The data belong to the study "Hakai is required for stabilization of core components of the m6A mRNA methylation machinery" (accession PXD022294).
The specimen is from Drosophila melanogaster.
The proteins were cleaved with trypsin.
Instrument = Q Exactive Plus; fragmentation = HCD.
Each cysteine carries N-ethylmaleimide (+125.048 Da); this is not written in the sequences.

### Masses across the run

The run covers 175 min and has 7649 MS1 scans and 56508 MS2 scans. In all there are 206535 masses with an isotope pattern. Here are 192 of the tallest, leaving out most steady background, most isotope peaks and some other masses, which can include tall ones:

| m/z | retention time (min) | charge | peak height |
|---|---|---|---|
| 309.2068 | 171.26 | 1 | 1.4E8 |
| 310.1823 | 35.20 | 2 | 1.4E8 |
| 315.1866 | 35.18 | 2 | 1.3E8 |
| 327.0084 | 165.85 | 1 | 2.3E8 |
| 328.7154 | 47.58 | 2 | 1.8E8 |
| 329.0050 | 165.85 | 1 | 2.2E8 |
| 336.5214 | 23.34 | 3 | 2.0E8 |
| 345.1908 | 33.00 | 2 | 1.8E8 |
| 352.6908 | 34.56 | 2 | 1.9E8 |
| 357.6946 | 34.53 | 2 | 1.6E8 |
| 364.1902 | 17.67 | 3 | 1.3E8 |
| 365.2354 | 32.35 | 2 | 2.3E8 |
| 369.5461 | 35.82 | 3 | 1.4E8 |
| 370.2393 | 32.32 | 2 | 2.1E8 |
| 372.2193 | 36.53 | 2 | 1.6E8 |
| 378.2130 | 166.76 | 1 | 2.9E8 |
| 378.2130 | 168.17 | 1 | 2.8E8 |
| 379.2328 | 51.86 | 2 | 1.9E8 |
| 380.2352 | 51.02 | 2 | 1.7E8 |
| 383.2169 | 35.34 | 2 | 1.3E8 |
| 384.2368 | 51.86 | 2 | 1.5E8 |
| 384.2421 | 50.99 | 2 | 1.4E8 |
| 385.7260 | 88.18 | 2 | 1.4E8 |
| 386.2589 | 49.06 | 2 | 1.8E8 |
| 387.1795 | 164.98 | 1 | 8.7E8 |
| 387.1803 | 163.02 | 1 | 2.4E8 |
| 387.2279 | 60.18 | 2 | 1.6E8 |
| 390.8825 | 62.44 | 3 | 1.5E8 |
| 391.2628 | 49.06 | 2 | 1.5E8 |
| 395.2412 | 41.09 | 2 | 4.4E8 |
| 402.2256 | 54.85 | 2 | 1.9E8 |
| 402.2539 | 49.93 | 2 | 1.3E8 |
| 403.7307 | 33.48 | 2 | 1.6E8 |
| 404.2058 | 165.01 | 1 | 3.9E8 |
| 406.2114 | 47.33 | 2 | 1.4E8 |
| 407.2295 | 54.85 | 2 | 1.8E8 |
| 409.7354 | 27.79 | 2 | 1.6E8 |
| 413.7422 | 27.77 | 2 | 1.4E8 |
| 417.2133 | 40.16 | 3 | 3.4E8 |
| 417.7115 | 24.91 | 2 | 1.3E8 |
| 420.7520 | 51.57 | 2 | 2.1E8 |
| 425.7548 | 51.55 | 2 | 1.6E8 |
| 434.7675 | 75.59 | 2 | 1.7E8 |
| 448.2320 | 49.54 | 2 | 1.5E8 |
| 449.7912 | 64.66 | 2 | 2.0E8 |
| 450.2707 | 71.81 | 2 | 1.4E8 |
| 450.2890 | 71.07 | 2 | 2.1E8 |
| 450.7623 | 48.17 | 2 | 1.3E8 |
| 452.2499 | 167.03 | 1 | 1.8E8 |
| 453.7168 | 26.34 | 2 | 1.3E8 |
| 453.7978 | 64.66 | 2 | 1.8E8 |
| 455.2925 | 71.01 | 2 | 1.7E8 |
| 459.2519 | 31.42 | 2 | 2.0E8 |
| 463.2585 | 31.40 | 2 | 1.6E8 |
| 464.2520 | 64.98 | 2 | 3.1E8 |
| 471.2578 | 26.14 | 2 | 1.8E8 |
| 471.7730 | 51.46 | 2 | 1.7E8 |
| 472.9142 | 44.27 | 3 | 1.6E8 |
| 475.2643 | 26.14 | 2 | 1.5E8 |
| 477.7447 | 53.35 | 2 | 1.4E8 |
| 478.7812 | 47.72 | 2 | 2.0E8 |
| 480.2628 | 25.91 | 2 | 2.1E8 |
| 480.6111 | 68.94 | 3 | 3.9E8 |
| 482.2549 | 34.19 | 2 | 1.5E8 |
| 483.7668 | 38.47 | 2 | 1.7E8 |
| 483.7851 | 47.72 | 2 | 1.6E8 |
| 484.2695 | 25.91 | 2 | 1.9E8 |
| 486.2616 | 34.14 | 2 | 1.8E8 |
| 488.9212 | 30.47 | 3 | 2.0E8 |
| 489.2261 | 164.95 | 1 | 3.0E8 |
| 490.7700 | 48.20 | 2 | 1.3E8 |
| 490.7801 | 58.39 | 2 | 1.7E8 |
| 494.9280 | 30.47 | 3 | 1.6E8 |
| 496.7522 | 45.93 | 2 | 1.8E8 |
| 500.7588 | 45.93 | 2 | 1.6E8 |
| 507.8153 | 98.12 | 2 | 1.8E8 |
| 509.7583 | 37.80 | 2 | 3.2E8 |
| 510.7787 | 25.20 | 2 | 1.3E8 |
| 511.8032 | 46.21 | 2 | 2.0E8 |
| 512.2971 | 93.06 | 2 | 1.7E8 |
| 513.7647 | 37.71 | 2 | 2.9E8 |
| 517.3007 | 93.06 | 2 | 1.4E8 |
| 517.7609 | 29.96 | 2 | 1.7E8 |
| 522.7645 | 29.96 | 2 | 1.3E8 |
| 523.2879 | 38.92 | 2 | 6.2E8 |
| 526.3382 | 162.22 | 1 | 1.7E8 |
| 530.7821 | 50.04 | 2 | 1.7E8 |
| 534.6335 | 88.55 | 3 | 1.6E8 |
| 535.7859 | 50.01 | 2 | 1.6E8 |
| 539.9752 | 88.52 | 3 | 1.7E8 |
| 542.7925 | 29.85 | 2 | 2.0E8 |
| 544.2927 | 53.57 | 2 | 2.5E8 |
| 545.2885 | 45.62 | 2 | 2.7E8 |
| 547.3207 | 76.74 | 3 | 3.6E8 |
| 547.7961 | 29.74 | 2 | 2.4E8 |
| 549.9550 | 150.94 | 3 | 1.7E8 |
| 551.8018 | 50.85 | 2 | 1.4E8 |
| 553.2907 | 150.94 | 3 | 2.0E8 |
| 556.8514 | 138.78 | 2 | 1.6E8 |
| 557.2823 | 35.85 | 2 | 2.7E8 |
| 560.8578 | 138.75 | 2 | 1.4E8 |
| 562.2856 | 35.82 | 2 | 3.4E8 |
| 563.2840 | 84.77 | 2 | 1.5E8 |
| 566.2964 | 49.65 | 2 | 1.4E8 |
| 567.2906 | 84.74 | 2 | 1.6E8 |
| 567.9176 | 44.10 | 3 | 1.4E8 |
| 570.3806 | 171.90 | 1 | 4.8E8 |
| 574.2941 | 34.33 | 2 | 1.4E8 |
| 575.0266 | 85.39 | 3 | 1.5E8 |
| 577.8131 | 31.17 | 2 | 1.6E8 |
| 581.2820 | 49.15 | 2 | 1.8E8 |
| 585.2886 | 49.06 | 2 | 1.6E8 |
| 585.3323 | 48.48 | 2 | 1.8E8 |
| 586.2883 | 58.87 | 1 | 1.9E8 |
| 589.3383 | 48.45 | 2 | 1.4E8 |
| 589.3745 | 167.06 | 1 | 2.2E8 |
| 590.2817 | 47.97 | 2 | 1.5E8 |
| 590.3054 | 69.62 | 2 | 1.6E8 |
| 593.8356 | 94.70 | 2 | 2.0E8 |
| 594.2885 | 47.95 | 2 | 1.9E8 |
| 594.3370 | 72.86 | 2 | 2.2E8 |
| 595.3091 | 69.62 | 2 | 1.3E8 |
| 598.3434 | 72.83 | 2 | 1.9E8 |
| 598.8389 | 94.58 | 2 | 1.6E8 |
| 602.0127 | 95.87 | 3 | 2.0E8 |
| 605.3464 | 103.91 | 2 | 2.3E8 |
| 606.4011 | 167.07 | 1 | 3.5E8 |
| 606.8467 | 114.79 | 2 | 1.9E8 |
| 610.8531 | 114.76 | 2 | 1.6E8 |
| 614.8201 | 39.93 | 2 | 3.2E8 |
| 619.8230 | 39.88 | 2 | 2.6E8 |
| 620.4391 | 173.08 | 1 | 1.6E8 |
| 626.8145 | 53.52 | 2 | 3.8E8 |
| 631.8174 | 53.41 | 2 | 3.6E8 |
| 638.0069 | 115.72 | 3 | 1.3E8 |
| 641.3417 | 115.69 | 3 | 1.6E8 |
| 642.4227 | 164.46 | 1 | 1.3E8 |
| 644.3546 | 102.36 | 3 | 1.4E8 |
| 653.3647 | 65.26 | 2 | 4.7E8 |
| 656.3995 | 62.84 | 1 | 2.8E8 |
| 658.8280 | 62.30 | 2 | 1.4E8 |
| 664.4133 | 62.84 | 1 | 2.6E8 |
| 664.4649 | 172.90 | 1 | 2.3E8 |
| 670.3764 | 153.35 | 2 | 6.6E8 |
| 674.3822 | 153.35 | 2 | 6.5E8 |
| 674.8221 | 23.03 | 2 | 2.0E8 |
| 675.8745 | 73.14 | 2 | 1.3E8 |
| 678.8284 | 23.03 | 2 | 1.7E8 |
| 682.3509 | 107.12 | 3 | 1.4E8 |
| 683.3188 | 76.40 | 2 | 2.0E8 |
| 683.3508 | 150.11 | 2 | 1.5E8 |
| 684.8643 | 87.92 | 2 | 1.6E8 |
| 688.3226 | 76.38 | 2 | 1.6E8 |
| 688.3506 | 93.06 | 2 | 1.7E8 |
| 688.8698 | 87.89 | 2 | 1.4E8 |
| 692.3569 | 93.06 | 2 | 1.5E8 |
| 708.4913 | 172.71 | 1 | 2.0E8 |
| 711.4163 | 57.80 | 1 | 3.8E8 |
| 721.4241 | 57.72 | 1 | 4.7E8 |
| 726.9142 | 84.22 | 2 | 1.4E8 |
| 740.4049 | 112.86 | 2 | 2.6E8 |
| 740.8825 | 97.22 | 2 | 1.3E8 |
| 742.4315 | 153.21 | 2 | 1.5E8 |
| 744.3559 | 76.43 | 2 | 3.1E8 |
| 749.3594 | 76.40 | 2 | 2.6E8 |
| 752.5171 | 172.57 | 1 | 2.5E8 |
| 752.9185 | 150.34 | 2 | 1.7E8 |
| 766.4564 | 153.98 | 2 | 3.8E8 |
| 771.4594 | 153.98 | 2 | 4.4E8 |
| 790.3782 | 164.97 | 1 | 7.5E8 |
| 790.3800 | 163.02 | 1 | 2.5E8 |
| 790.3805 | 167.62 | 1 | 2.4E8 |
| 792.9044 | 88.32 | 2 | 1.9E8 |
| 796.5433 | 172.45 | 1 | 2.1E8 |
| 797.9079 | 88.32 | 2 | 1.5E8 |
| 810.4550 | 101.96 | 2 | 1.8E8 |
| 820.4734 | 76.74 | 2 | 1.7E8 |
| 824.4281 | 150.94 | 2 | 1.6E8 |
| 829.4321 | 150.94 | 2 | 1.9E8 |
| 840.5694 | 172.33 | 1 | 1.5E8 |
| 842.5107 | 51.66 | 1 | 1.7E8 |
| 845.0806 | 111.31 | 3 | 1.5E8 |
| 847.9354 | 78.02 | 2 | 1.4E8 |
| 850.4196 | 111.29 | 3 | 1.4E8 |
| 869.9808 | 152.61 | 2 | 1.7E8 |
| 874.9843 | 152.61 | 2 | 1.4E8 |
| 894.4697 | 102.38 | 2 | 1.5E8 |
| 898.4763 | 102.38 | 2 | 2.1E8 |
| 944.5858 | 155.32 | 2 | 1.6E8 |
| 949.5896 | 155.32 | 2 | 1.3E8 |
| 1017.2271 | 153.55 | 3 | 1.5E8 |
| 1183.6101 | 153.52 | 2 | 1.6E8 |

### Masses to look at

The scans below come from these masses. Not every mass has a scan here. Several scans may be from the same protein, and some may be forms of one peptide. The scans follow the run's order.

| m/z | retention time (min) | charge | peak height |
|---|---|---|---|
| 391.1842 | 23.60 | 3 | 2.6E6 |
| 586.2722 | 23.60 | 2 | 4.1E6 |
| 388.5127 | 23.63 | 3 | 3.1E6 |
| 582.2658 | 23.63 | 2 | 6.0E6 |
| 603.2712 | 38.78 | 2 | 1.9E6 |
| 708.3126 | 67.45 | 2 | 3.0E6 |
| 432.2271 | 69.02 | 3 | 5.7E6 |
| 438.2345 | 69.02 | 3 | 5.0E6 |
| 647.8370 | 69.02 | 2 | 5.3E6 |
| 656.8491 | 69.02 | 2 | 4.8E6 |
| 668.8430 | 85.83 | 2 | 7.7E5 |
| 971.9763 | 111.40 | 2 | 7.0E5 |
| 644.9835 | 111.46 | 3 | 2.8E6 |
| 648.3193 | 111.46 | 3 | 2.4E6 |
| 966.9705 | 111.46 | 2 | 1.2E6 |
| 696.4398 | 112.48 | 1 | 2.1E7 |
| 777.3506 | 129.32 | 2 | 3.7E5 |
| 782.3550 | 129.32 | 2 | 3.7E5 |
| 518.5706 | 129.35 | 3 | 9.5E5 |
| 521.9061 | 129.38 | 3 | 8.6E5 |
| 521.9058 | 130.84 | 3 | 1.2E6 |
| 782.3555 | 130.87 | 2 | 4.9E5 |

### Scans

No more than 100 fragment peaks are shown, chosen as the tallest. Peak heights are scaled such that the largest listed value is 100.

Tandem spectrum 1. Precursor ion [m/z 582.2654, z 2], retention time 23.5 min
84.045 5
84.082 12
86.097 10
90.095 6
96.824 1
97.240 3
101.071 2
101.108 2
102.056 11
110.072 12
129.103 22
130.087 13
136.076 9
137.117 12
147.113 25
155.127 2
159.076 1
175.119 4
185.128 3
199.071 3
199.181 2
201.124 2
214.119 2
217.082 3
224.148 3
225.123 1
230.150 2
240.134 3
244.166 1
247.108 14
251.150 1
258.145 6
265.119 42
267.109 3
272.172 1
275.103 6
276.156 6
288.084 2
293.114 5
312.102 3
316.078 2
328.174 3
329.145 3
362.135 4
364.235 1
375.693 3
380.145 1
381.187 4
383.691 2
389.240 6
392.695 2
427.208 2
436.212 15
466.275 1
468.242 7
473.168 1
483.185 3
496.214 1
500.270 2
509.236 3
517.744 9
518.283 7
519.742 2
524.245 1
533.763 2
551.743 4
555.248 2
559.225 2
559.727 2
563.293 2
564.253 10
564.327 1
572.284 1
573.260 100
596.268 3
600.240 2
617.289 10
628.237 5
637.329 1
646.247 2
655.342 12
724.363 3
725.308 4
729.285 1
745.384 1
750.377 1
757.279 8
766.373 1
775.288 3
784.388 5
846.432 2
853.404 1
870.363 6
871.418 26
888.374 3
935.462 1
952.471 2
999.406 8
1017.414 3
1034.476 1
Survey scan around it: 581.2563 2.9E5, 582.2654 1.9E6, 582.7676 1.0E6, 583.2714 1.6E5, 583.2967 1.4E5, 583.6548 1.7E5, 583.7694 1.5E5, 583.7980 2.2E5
Peak labels:
147.113  y1
276.156  y2
389.240  y3
518.283  y4
655.342  y5
328.174  y5^2
784.388  y6
392.695  y6^2
871.418  y7
436.212  y7^2
1034.476  y8
517.744  y8^2
293.114  b2
380.145  b3
646.247  b5
775.288  b6
888.374  b7
1017.414  b8
129.103  y1-H2O
130.087  y1-NH3
258.145  y2-H2O
500.270  y4-H2O
637.329  y5-H2O
766.373  y6-H2O
383.691  y6-H2O^2
853.404  y7-H2O
427.208  y7-H2O^2
275.103  b2-H2O
362.135  b3-H2O
628.237  b5-H2O
757.279  b6-H2O
870.363  b7-H2O
999.406  b8-H2O
102.056  a1
265.119  a2
573.260  p-H2O^2
199.071  SE-H2O internal
217.082  SE internal
267.109  EH internal
483.185  SEHE internal
509.236  EHEL internal
84.045  immonium E-H2O
84.082  immonium K-NH3
86.097  immonium L/I
101.108  immonium K
110.072  immonium H
136.076  immonium Y
Peptide candidates:
1. EYSEHELEK, very high, 99%
From: Glutamate dehydrogenase, mitochondrial (Gdh, P54385)

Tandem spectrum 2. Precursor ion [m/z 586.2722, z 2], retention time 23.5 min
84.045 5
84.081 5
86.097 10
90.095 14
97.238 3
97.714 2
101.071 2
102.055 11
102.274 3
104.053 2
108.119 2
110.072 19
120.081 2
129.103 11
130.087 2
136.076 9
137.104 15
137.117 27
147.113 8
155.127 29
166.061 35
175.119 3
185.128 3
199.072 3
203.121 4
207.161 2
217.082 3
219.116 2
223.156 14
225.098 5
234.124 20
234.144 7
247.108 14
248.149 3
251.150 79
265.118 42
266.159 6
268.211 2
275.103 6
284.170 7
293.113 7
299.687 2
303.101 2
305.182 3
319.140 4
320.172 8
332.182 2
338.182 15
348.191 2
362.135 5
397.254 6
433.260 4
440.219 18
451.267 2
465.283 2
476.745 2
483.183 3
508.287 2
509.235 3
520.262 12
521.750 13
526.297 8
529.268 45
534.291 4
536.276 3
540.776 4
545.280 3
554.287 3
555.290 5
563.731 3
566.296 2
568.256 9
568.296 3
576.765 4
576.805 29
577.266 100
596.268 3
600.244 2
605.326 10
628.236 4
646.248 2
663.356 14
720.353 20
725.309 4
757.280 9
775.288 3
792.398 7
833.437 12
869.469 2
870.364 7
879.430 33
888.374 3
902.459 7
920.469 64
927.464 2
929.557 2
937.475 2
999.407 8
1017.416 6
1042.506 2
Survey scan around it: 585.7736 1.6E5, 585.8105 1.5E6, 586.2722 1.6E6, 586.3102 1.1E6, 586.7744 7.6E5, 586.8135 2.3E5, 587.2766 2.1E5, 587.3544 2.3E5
Against scan 1, the neutral mass is about 8.01 Da heavier. Shared peaks include that scan's b2, b5, b6, b7 and b8. Moved by the same mass: scan 1's y1 to 155.127, y2 to 284.170, y3 to 397.254, y4 to 526.297, y5 to 663.356.
Peak labels:
155.127  y1
284.170  y2
397.254  y3
526.297  y4
663.356  y5
332.182  y5^2
792.398  y6
879.430  y7
440.219  y7^2
521.750  y8^2
293.113  b2
646.248  b5
775.288  b6
888.374  b7
1017.416  b8
137.117  y1-H2O
266.159  y2-H2O
508.287  y4-H2O
275.103  b2-H2O
362.135  b3-H2O
628.236  b5-H2O
757.280  b6-H2O
870.364  b7-H2O
999.407  b8-H2O
102.055  a1
265.118  a2
577.266  p-H2O^2
483.183  SEHE internal
509.235  EHEL internal
84.045  immonium E-H2O
86.097  immonium L/I
110.072  immonium H
136.076  immonium Y
Peptide candidates:
1. EYSEHELEK(+8.01), very high, 99%
From: Glutamate dehydrogenase, mitochondrial (Gdh, P54385)

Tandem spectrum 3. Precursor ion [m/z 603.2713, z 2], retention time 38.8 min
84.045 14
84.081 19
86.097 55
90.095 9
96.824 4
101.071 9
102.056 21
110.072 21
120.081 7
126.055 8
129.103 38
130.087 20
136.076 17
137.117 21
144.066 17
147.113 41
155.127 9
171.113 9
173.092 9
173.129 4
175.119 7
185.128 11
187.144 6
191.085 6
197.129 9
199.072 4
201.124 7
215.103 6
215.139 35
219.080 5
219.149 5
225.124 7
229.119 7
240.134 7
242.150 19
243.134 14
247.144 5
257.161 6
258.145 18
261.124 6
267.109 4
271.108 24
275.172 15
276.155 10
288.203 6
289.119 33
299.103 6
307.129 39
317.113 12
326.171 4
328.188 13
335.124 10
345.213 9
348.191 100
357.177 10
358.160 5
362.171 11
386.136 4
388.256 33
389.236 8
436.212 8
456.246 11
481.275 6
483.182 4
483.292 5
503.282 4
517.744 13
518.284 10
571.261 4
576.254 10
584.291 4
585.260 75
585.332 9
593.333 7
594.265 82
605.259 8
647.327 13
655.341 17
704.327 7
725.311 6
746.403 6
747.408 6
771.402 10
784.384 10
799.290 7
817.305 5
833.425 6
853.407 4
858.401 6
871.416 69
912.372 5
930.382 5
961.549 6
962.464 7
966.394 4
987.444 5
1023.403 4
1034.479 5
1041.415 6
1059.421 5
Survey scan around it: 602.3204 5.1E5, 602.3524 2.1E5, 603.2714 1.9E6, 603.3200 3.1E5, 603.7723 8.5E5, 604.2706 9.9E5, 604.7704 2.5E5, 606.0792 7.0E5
Compared with scan 1, the neutral mass is about 42.01 Da heavier. Recurring here: that scan's y3, y4, y5, y6, y7, y7^2, y8 and y8^2. Moved by the same mass: that scan's b2 to 335.124, b6 to 817.305, b7 to 930.382, b8 to 1059.421.
Peak labels:
147.113  y1
276.155  y2
389.236  y3
518.284  y4
655.341  y5
784.384  y6
871.416  y7
436.212  y7^2
1034.479  y8
517.744  y8^2
335.124  b2
817.305  b6
930.382  b7
1059.421  b8
129.103  y1-H2O
130.087  y1-NH3
258.145  y2-H2O
853.407  y7-H2O
317.113  b2-H2O
799.290  b6-H2O
912.372  b7-H2O
1041.415  b8-H2O
144.066  a1
307.129  a2
594.265  p-H2O^2
483.182  SEHE internal
84.045  immonium E-H2O
84.081  immonium K-NH3
86.097  immonium L/I
102.056  immonium E
110.072  immonium H
136.076  immonium Y
Peptide candidates:
1. (+42.01)-EYSEHELEK, low, 55%
2. another sequence or form, low, 45%
From: Glutamate dehydrogenase, mitochondrial (Gdh, P54385), if the peptide is right

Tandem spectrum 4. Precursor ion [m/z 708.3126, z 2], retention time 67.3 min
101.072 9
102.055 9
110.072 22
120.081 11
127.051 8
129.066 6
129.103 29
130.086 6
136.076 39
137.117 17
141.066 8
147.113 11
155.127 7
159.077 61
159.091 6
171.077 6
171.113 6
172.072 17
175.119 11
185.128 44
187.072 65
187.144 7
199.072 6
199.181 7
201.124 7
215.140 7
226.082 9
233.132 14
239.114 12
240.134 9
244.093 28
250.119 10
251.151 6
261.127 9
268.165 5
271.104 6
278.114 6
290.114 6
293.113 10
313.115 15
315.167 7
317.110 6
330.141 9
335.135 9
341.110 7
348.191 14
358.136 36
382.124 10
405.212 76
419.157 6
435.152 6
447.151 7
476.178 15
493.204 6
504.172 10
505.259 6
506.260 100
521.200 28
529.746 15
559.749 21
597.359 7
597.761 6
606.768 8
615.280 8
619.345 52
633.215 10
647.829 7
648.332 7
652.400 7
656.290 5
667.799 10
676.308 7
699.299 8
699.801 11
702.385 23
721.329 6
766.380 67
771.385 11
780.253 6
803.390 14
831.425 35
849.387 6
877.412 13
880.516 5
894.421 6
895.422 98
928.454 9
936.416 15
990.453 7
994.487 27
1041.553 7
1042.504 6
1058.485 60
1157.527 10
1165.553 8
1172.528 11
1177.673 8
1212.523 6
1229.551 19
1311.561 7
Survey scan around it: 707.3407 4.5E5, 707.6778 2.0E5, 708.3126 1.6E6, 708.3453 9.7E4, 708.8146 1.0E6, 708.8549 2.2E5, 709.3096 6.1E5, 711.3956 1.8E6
Peak labels:
185.128  y1
348.191  y2
405.212  y3
506.260  y4
619.345  y5
766.380  y6
895.422  y7
1058.485  y8
529.746  y8^2
1172.528  y9
1229.551  y10
615.280  y10^2
187.072  b2
244.093  b3
358.136  b4
521.200  b5
702.385  y6-CH4SO
831.425  y7-CH4SO
877.412  y7-H2O
994.487  y8-CH4SO
1165.553  y10-CH4SO
1212.523  y10-NH3
606.768  y10-NH3^2
226.082  b3-H2O
341.110  b4-NH3
504.172  b5-NH3
633.215  b6-NH3
780.253  b7-NH3
159.077  a2
330.141  a4
493.204  a5
676.308  p-CH4SO^2
699.299  p-H2O^2
699.801  p-NH3^2
101.072  AG-CO internal
129.066  AG internal
172.072  GN internal
187.144  IT-CO internal
215.140  IT internal
233.132  M(+15.99)I-CO internal
250.119  NY-CO internal
261.127  M(+15.99)I internal
278.114  NY internal
293.113  YE internal
335.135  GNY internal
102.055  immonium E
136.076  immonium Y
Peptide candidates:
1. DAGNYEM(+15.99)ITGYR(+10.01), very high, 99%
From: Glutamate dehydrogenase, mitochondrial (Gdh, P54385)

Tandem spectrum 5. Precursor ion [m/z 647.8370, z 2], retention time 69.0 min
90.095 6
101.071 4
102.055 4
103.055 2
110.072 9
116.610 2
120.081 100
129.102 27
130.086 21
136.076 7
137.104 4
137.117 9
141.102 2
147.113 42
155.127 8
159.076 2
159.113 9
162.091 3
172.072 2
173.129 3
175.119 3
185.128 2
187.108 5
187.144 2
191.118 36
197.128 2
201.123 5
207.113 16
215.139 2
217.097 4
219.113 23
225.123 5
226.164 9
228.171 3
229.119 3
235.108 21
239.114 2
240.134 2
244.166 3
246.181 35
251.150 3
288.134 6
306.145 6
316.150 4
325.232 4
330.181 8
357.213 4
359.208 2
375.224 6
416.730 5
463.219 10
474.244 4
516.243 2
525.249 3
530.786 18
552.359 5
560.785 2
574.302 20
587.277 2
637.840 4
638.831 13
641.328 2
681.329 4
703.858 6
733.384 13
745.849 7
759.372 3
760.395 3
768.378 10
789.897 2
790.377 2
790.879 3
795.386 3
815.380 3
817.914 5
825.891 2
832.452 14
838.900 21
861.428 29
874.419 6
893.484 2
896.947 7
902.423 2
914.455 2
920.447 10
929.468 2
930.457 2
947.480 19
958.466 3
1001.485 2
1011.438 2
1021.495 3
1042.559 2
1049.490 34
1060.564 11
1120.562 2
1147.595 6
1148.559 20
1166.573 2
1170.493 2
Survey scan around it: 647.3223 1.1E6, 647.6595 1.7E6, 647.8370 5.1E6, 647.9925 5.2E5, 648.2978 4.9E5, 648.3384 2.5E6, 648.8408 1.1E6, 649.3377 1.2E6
Peak labels:
147.113  y1
246.181  y2
375.224  y3
733.384  y6
832.452  y7
416.730  y7^2
947.480  y8
474.244  y8^2
1060.564  y9
530.786  y9^2
1147.595  y10
574.302  y10^2
235.108  b2
463.219  b4
920.447  b8
1049.490  b9
525.249  b9^2
1148.559  b10
129.102  y1-H2O
130.086  y1-NH3
228.171  y2-H2O
357.213  y3-H2O
929.468  y8-H2O
930.457  y8-NH3
1042.559  y9-H2O
217.097  b2-H2O
330.181  b3-H2O
516.243  b9-H2O^2
207.113  a2
1021.495  a9
1120.562  a10
638.831  p-H2O^2
159.113  VS-CO internal
173.129  SL-CO internal
187.108  VS internal
201.123  SL internal
229.119  LD internal
316.150  SLD internal
102.055  immonium E
120.081  immonium F
Peptide candidates:
1. FSLDVSRDEVK, very high, 99%
From: Glutamate dehydrogenase, mitochondrial (Gdh, P54385)

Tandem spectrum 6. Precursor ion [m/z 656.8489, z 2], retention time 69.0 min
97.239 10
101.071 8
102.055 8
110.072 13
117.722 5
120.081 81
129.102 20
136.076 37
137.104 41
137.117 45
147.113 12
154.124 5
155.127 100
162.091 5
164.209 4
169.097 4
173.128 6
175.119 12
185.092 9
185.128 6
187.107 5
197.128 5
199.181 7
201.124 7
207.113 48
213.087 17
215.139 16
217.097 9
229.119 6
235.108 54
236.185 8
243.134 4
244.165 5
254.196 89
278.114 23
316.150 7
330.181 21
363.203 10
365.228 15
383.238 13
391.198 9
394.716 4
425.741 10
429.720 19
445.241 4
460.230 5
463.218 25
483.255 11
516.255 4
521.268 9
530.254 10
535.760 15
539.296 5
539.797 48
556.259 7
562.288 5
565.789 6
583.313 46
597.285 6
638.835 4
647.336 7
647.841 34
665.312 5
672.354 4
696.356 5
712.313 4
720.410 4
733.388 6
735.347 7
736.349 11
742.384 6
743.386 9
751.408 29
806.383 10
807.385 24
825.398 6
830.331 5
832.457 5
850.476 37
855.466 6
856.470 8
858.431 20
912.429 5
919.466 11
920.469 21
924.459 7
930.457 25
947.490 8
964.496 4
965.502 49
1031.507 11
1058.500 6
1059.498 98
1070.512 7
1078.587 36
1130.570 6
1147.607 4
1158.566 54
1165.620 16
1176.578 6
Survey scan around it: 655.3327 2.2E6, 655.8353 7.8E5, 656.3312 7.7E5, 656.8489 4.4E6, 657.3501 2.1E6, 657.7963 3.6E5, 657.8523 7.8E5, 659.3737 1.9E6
Relative to scan 5, the neutral mass is about 18.02 Da heavier. Shared peaks include scan 5's b2 and b4. Shifted by that mass, divided by the ion's charge: scan 5's y6 to 751.408, y7 to 850.476, y7^2 to 425.741, y8 to 965.502, y8^2 to 483.255.
Peak labels:
155.127  y1
254.196  y2
383.238  y3
751.408  y6
850.476  y7
425.741  y7^2
965.502  y8
483.255  y8^2
1078.587  y9
539.797  y9^2
1165.620  y10
583.313  y10^2
235.108  b2
463.218  b4
562.288  b5
930.457  b8
1059.498  b9
530.254  b9^2
1158.566  b10
137.117  y1-H2O
236.185  y2-H2O
365.228  y3-H2O
832.457  y7-H2O
947.490  y8-H2O
1147.607  y10-H2O
217.097  b2-H2O
330.181  b3-H2O
207.113  a2
1031.507  a9
1130.570  a10
647.841  p-H2O^2
169.097  VS-H2O internal
173.128  SL-CO internal
187.107  VS internal
201.124  SL internal
229.119  LD internal
316.150  SLD internal
102.055  immonium E
120.081  immonium F
Peptide candidates:
1. FSLDVSR(+10.01)DEVK(+8.01), very high, 99%
From: Glutamate dehydrogenase, mitochondrial (Gdh, P54385)

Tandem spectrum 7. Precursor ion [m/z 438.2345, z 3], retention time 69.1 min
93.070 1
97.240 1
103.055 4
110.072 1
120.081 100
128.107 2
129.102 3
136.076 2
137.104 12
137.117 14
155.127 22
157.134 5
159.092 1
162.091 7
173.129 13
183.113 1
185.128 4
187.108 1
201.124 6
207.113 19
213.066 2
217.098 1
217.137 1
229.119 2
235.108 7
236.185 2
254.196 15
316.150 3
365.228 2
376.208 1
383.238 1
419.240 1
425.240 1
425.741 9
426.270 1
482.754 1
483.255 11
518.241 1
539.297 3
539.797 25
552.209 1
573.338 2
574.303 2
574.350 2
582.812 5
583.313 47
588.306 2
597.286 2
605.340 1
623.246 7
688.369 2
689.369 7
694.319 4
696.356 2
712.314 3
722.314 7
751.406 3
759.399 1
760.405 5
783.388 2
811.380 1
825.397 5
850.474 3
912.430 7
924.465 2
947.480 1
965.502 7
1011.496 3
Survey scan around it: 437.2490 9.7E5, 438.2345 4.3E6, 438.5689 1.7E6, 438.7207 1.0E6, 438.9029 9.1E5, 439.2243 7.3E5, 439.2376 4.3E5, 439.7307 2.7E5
Same neutral mass as scan 6, at another charge and at about the same time. Recurring here: that scan's y3, y6, y7, y7^2, y8, y8^2, y9^2 and y10^2.
Peak labels:
155.127  y1
254.196  y2
383.238  y3
751.406  y6
376.208  y6^2
850.474  y7
425.741  y7^2
965.502  y8
483.255  y8^2
539.797  y9^2
583.313  y10^2
235.108  b2
137.117  y1-H2O
236.185  y2-H2O
365.228  y3-H2O
574.303  y10-H2O^2
217.098  b2-H2O
207.113  a2
173.129  SL-CO internal
183.113  SL-H2O internal
187.108  VS internal
201.124  SL internal
229.119  LD internal
316.150  SLD internal
120.081  immonium F
Peptide candidates:
1. FSLDVSR(+10.01)DEVK(+8.01), very high, 99%
From: Glutamate dehydrogenase, mitochondrial (Gdh, P54385)

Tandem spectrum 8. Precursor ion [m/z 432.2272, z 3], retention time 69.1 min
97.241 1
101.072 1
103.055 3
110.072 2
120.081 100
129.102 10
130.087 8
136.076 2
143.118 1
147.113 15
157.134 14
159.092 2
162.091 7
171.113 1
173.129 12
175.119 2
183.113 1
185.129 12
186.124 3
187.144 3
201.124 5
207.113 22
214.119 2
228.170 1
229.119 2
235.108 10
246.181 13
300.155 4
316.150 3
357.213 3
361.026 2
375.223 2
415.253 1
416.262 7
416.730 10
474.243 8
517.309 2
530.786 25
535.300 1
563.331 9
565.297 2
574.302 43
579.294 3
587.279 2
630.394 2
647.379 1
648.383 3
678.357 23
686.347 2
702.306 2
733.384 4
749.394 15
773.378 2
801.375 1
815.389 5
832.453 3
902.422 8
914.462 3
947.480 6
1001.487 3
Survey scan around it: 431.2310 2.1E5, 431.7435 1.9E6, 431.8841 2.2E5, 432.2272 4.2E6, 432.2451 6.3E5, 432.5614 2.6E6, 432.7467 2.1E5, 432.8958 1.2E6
The same neutral mass as scan 5, in a different charge state and at about the same time. The peaks in common include scan 5's y3, y6, y7, y7^2, y8, y8^2, y9^2 and y10^2.
Peak labels:
147.113  y1
246.181  y2
375.223  y3
733.384  y6
832.453  y7
416.730  y7^2
947.480  y8
474.243  y8^2
530.786  y9^2
574.302  y10^2
235.108  b2
129.102  y1-H2O
130.087  y1-NH3
228.170  y2-H2O
357.213  y3-H2O
565.297  y10-H2O^2
207.113  a2
173.129  SL-CO internal
183.113  SL-H2O internal
201.124  SL internal
229.119  LD internal
316.150  SLD internal
120.081  immonium F
Peptide candidates:
1. FSLDVSRDEVK, very high, 99%
From: Glutamate dehydrogenase, mitochondrial (Gdh, P54385)

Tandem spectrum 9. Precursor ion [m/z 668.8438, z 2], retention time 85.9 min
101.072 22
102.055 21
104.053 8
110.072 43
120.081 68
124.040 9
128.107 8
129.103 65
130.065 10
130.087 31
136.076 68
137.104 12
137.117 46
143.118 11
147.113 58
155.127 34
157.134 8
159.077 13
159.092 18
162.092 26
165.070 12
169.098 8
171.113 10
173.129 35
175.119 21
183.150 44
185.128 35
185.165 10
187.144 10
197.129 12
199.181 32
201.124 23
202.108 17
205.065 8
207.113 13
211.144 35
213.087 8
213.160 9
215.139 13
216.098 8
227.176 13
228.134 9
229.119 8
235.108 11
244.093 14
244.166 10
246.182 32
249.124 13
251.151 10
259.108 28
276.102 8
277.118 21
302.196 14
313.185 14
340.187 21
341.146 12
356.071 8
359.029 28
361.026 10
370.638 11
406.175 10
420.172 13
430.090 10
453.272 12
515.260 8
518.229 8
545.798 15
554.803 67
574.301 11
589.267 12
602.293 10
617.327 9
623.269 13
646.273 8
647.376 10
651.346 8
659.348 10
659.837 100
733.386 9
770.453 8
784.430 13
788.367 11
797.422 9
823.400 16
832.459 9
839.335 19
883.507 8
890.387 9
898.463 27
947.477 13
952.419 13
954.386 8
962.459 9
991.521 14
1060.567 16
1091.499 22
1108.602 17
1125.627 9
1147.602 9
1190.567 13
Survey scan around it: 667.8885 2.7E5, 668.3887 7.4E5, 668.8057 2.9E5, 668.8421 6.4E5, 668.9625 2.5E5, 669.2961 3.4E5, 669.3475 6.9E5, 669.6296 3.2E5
Compared with scan 8, this peptide measures about 42.01 Da heavier. Recurring here: that scan's y1, y2, y6, y7, y8 and y10^2. Shifted by that mass: scan 8's b2 to 277.118.
Peak labels:
147.113  y1
246.182  y2
733.386  y6
832.459  y7
947.477  y8
1060.567  y9
1147.602  y10
574.301  y10^2
277.118  b2
962.459  b8
1091.499  b9
1190.567  b10
129.103  y1-H2O
130.087  y1-NH3
259.108  b2-H2O
162.092  a1
249.124  a2
659.837  p-H2O^2
102.055  immonium E
120.081  immonium F
Peptide candidates:
1. (+42.01)-FSLDVSRDEVK, high, 85%
2. another sequence or form, very low, 15%
From: Glutamate dehydrogenase, mitochondrial (Gdh, P54385)

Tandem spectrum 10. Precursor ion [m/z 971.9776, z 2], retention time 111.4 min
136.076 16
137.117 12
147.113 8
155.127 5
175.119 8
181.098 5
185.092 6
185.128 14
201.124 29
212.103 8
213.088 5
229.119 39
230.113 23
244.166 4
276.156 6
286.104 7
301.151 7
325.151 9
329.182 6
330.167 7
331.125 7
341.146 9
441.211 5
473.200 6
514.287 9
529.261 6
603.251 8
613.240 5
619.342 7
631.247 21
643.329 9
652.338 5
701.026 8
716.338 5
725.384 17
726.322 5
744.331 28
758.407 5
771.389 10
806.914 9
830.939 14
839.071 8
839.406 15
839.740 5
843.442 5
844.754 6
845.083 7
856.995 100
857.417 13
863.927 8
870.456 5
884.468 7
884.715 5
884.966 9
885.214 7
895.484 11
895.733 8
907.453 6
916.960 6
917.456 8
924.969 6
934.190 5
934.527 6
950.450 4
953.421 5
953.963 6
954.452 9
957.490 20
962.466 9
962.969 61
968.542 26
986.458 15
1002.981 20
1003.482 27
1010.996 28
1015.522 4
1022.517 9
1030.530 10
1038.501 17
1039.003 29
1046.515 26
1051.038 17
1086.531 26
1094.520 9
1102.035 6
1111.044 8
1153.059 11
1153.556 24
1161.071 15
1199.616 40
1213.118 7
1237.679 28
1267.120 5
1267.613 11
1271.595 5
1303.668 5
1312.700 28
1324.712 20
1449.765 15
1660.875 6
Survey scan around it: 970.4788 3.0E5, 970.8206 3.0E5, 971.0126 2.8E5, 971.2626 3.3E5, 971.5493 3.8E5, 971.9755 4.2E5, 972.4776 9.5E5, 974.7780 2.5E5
Peak labels:
185.128  y1
514.287  y4
643.329  y5
771.389  y6
870.456  y7
957.490  y8
1086.531  y9
1199.616  y10
1312.700  y11
1449.765  y12
725.384  y12^2
806.914  y13^2
907.453  y15^2
331.125  b3
631.247  b5
744.331  b6
857.417  b7
986.458  b8
613.240  b5-H2O
726.322  b6-H2O
839.406  b7-H2O
603.251  a5
716.338  a6
962.969  p-H2O^2
330.167  LES internal
136.076  immonium Y
Peptide candidates:
1. ESNYHLLESVQESLER(+10.01), very high, 99%
From: a variant or close relative of Glutamate dehydrogenase, mitochondrial (Gdh, P54385)

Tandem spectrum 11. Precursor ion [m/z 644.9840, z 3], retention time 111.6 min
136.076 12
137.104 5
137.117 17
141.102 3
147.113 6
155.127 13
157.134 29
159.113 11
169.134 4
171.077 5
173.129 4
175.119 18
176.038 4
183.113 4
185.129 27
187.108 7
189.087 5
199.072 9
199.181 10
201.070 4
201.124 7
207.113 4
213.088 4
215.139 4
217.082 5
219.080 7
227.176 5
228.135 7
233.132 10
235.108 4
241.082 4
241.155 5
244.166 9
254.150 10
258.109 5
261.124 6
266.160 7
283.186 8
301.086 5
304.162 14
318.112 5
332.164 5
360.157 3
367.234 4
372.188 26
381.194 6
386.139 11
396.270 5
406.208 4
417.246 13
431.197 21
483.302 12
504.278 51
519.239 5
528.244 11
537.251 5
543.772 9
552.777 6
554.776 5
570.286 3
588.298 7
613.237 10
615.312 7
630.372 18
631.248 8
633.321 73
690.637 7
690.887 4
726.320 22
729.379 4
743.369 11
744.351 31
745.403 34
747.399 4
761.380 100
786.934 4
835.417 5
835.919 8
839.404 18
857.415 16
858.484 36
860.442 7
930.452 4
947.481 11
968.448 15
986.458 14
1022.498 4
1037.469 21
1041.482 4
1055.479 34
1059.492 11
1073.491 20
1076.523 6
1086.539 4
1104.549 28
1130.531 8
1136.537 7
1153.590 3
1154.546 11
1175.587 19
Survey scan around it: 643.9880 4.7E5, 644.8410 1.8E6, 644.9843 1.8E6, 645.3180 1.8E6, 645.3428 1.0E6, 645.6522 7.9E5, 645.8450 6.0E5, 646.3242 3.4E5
Compared with scan 10, the neutral mass is about 10.01 Da lighter. Recurring here: scan 10's b5, b7 and b8. Shifted by that mass: scan 10's y1 to 175.119, y4 to 504.278, y5 to 633.321, y6 to 761.380, y7 to 860.442.
Peak labels:
175.119  y1
304.162  y2
417.246  y3
504.278  y4
633.321  y5
761.380  y6
381.194  y6^2
860.442  y7
947.481  y8
1076.523  y9
217.082  b2
631.248  b5
857.415  b7
986.458  b8
1073.491  b9
537.251  b9^2
615.312  y5-H2O
743.369  y6-H2O
744.351  y6-NH3
372.188  y6-H2O^2
930.452  y8-NH3
1059.492  y9-NH3
199.072  b2-H2O
613.237  b5-H2O
726.320  b6-H2O
839.404  b7-H2O
968.448  b8-H2O
1055.479  b9-H2O
528.244  b9-H2O^2
1154.546  b10-H2O
189.087  a2
159.113  SV-CO internal
173.129  SL-CO internal
183.113  SL-H2O internal
187.108  SV internal
199.181  LL-CO internal
201.124  SL internal
227.176  LL internal
228.135  VQ internal
258.109  QE internal
136.076  immonium Y
Peptide candidates:
1. ESNYHLLESVQESLER, very high, 99%
From: a variant or close relative of Glutamate dehydrogenase, mitochondrial (Gdh, P54385)

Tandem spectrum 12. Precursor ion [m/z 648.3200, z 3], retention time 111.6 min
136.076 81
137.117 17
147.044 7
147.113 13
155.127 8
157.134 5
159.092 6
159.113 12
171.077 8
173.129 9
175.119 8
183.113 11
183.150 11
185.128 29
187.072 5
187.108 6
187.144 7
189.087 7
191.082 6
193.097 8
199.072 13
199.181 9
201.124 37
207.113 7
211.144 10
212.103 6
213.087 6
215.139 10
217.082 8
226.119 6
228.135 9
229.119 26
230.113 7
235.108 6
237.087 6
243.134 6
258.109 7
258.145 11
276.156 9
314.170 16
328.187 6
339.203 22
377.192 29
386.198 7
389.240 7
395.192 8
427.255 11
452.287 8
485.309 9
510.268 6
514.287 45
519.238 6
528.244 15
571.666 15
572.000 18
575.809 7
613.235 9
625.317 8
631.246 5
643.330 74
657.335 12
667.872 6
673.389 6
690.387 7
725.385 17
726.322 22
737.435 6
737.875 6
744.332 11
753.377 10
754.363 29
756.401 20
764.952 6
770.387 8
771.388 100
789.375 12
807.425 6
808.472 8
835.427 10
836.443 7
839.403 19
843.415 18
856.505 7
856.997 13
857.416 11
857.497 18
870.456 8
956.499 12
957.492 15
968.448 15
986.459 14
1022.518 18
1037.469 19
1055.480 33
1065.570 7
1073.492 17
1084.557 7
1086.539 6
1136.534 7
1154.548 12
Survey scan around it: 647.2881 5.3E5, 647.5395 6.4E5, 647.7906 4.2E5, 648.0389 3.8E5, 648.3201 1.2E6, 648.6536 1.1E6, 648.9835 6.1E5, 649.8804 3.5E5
Same neutral mass as scan 10, in a different charge state and at about the same time. Shared peaks include scan 10's y1, y4, y5, y6, y7, y8, y9 and y12^2.
Peak labels:
185.128  y1
314.170  y2
427.255  y3
514.287  y4
643.330  y5
771.388  y6
386.198  y6^2
870.456  y7
957.492  y8
1086.539  y9
725.385  y12^2
217.082  b2
631.246  b5
744.332  b6
857.416  b7
986.459  b8
1073.492  b9
625.317  y5-H2O
753.377  y6-H2O
754.363  y6-NH3
377.192  y6-H2O^2
199.072  b2-H2O
613.235  b5-H2O
726.322  b6-H2O
839.403  b7-H2O
968.448  b8-H2O
1055.480  b9-H2O
528.244  b9-H2O^2
1154.548  b10-H2O
189.087  a2
159.113  SV-CO internal
173.129  SL-CO internal
183.113  SL-H2O internal
187.108  SV internal
201.124  SL internal
215.139  LE-CO internal
228.135  VQ internal
230.113  QE-CO internal
243.134  LE internal
258.109  QE internal
136.076  immonium Y
Peptide candidates:
1. ESNYHLLESVQESLER(+10.01), very high, 99%
From: a variant or close relative of Glutamate dehydrogenase, mitochondrial (Gdh, P54385)

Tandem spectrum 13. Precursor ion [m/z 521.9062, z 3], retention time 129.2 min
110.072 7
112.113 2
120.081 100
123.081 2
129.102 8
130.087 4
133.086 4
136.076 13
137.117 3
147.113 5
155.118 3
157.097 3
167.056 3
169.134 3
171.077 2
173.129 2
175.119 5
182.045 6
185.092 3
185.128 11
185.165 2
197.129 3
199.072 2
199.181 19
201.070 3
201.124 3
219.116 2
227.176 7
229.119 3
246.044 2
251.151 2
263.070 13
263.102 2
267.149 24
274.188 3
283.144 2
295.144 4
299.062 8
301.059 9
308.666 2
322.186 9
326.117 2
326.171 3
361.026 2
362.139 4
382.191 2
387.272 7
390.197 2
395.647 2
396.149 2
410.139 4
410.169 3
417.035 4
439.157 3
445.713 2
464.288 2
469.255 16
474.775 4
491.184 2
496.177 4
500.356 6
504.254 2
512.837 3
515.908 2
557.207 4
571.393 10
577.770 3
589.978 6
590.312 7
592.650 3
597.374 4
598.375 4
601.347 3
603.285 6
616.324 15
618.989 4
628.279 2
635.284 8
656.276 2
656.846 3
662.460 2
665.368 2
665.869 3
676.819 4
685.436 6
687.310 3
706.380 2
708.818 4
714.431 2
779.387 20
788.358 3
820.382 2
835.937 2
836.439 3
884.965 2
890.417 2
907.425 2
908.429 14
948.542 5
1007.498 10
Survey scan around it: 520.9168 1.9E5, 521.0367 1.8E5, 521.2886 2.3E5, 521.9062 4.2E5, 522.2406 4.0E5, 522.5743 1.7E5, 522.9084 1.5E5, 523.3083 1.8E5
Peak labels:
185.128  y1
322.186  y2
469.255  y3
616.324  y4
308.666  y4^2
779.387  y5
390.197  y5^2
908.429  y6
1007.498  y7
504.254  y7^2
577.770  y8^2
635.284  y9^2
708.818  y10^2
295.144  b2
410.169  b3
557.207  b4
656.276  b5
890.417  y6-H2O
445.713  y6-H2O^2
603.285  y9-CH4SO^2
676.819  y10-CH4SO^2
267.149  a2
628.279  a5
201.124  VE-CO internal
229.119  VE internal
263.070  DM(+15.99) internal
263.102  FD internal
362.139  DM(+15.99)V internal
410.139  FDM(+15.99) internal
491.184  DM(+15.99)VE internal
110.072  immonium H
120.081  immonium F
136.076  immonium Y
Peptide candidates:
1. FFDM(+15.99)VEYFFHR(+10.01), very high, 99%
From: Glutamate dehydrogenase, mitochondrial (Gdh, P54385)

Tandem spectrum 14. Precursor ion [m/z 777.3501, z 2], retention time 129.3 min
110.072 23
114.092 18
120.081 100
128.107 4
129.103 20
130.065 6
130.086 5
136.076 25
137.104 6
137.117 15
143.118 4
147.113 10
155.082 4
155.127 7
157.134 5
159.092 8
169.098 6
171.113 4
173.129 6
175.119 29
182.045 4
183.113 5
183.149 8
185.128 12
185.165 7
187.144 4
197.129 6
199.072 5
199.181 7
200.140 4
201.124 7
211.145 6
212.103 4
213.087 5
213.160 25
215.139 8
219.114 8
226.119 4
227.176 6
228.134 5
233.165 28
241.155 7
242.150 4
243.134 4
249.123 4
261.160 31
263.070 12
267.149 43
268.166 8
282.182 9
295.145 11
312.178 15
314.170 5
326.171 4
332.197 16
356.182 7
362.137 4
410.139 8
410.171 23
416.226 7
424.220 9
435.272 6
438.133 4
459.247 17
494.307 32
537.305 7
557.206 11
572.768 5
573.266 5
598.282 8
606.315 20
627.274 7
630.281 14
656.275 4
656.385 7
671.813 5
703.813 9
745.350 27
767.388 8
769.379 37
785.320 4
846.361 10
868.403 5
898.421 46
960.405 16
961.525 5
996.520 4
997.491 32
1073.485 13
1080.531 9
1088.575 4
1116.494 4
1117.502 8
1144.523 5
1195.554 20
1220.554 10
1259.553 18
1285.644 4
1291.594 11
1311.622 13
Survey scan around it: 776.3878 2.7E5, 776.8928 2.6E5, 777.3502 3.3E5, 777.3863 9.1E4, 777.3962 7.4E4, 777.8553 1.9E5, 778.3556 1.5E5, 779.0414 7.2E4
Compared with scan 13, the neutral mass is about 10.01 Da lighter. The peaks in common include that scan's b2, b3, b4 and b5. Shifted by that mass: that scan's y1 to 175.119, y2 to 312.178, y3 to 459.247, y4 to 606.315, y5 to 769.379.
Peak labels:
175.119  y1
312.178  y2
459.247  y3
606.315  y4
769.379  y5
898.421  y6
997.491  y7
1144.523  y8
572.768  y8^2
1259.553  y9
630.281  y9^2
703.813  y10^2
295.145  b2
410.171  b3
557.206  b4
656.275  b5
785.320  b6
1080.531  y8-CH4SO
1195.554  y9-CH4SO
598.282  y9-CH4SO^2
671.813  y10-CH4SO^2
267.149  a2
745.350  p-CH4SO^2
263.070  DM(+15.99) internal
362.137  DM(+15.99)V internal
410.139  FDM(+15.99) internal
110.072  immonium H
120.081  immonium F
136.076  immonium Y
573.266  y8^2 isotope
Peptide candidates:
1. FFDM(+15.99)VEYFFHR, very high, 99%
From: Glutamate dehydrogenase, mitochondrial (Gdh, P54385)

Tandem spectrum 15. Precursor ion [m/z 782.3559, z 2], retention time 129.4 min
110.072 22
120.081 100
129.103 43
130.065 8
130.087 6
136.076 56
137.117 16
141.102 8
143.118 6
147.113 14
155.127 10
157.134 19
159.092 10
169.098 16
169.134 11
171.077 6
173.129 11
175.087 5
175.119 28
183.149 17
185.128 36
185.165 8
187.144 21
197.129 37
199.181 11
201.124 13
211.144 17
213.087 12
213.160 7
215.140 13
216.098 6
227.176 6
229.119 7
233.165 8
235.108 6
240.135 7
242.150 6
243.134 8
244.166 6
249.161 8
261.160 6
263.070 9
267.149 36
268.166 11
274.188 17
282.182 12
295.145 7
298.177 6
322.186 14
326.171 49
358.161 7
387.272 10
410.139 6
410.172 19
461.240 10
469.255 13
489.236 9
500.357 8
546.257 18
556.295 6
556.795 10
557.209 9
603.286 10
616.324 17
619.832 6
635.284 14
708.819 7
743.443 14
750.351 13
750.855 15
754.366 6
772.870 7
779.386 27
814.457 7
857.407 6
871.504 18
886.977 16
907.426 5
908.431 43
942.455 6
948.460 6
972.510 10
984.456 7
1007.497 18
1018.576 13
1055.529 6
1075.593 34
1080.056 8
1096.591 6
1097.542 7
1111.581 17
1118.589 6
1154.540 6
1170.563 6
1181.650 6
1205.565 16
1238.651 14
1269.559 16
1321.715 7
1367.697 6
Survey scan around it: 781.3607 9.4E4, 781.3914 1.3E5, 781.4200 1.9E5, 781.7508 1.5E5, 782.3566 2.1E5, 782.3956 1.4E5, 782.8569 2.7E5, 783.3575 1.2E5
Same neutral mass as scan 13, in a different charge state and at about the same time. The peaks in common include scan 13's y2, y3, y4, y5, y6, y7, y9^2 and y10^2.
Peak labels:
185.128  y1
322.186  y2
469.255  y3
616.324  y4
779.386  y5
908.431  y6
1007.497  y7
1154.540  y8
1269.559  y9
635.284  y9^2
708.819  y10^2
295.145  b2
410.172  b3
557.209  b4
1205.565  y9-CH4SO
603.286  y9-CH4SO^2
267.149  a2
750.351  p-CH4SO^2
410.139  FDM(+15.99) internal
110.072  immonium H
120.081  immonium F
136.076  immonium Y
750.855  p-CH4SO^2 isotope
Peptide candidates:
1. FFDM(+15.99)VEYFFHR(+10.01), very high, 99%
From: Glutamate dehydrogenase, mitochondrial (Gdh, P54385)

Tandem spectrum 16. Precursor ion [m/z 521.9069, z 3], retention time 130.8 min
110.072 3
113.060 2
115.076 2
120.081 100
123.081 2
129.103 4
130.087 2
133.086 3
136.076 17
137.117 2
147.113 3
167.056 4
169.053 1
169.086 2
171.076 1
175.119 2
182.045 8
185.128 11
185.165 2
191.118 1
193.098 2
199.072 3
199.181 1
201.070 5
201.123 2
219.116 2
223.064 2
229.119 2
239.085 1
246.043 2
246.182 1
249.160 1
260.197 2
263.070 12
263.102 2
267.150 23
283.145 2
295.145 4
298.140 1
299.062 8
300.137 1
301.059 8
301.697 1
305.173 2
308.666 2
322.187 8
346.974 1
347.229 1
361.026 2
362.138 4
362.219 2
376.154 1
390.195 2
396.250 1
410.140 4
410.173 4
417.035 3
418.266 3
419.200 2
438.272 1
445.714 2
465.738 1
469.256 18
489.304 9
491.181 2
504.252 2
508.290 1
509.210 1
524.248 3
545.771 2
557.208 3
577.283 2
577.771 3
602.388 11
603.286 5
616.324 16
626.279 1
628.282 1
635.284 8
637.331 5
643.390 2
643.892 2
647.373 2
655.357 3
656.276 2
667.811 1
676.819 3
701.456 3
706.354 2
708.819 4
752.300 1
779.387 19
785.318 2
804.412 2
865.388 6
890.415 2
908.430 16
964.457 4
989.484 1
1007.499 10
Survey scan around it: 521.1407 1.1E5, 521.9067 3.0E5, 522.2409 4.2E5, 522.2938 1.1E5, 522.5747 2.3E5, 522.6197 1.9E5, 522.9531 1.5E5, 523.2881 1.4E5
Same neutral mass as scan 15, in a different charge state. The peaks in common include scan 15's y2, y3, y4, y5, y6, y7, y9^2 and y10^2.
Peak labels:
185.128  y1
322.187  y2
469.256  y3
616.324  y4
308.666  y4^2
779.387  y5
390.195  y5^2
908.430  y6
1007.499  y7
504.252  y7^2
577.771  y8^2
635.284  y9^2
708.819  y10^2
295.145  b2
410.173  b3
557.208  b4
656.276  b5
785.318  b6
890.415  y6-H2O
445.714  y6-H2O^2
989.484  y7-H2O
545.771  y8-CH4SO^2
603.286  y9-CH4SO^2
626.279  y9-H2O^2
676.819  y10-CH4SO^2
267.150  a2
628.282  a5
201.123  VE-CO internal
229.119  VE internal
263.070  DM(+15.99) internal
263.102  FD internal
362.138  DM(+15.99)V internal
376.154  M(+15.99)VE internal
410.140  FDM(+15.99) internal
491.181  DM(+15.99)VE internal
509.210  FDM(+15.99)V internal
110.072  immonium H
120.081  immonium F
136.076  immonium Y
Peptide candidates:
1. FFDM(+15.99)VEYFFHR(+10.01), very high, 99%
From: Glutamate dehydrogenase, mitochondrial (Gdh, P54385)

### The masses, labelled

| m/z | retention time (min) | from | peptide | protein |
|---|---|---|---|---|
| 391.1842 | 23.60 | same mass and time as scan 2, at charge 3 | EYSEHELEK(+8.01) | Gdh |
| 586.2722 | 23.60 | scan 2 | EYSEHELEK(+8.01) | Gdh |
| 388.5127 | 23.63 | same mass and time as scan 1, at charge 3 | EYSEHELEK | Gdh |
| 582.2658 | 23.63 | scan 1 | EYSEHELEK | Gdh |
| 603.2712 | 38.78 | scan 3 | (+42.01)-EYSEHELEK (uncertain) | Gdh, if the peptide is right |
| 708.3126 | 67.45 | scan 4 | DAGNYEM(+15.99)ITGYR(+10.01) | Gdh |
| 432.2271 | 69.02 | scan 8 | FSLDVSRDEVK | Gdh |
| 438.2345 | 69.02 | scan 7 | FSLDVSR(+10.01)DEVK(+8.01) | Gdh |
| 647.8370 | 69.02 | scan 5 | FSLDVSRDEVK | Gdh |
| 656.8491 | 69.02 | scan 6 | FSLDVSR(+10.01)DEVK(+8.01) | Gdh |
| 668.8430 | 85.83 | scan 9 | (+42.01)-FSLDVSRDEVK | Gdh |
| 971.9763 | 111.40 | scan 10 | ESNYHLLESVQESLER(+10.01) | a variant or close relative of Gdh |
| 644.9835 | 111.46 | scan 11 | ESNYHLLESVQESLER | a variant or close relative of Gdh |
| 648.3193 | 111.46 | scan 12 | ESNYHLLESVQESLER(+10.01) | a variant or close relative of Gdh |
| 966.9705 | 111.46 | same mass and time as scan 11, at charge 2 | ESNYHLLESVQESLER | a variant or close relative of Gdh |
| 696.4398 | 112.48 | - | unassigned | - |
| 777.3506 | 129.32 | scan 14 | FFDM(+15.99)VEYFFHR | Gdh |
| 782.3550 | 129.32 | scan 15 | FFDM(+15.99)VEYFFHR(+10.01) | Gdh |
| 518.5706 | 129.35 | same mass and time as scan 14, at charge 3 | FFDM(+15.99)VEYFFHR | Gdh |
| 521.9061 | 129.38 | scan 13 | FFDM(+15.99)VEYFFHR(+10.01) | Gdh |
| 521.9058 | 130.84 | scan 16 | FFDM(+15.99)VEYFFHR(+10.01) | Gdh |
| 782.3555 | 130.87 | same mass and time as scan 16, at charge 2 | FFDM(+15.99)VEYFFHR(+10.01) | Gdh |

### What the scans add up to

- Scans 1, 2, 4, 5, 6, 7, 8, 9, 10, 11, 12, 13, 14, 15 and 16: 5 peptides of Glutamate dehydrogenase, mitochondrial (Gdh, P54385) or of its close relatives. Scan 3 may belong here too.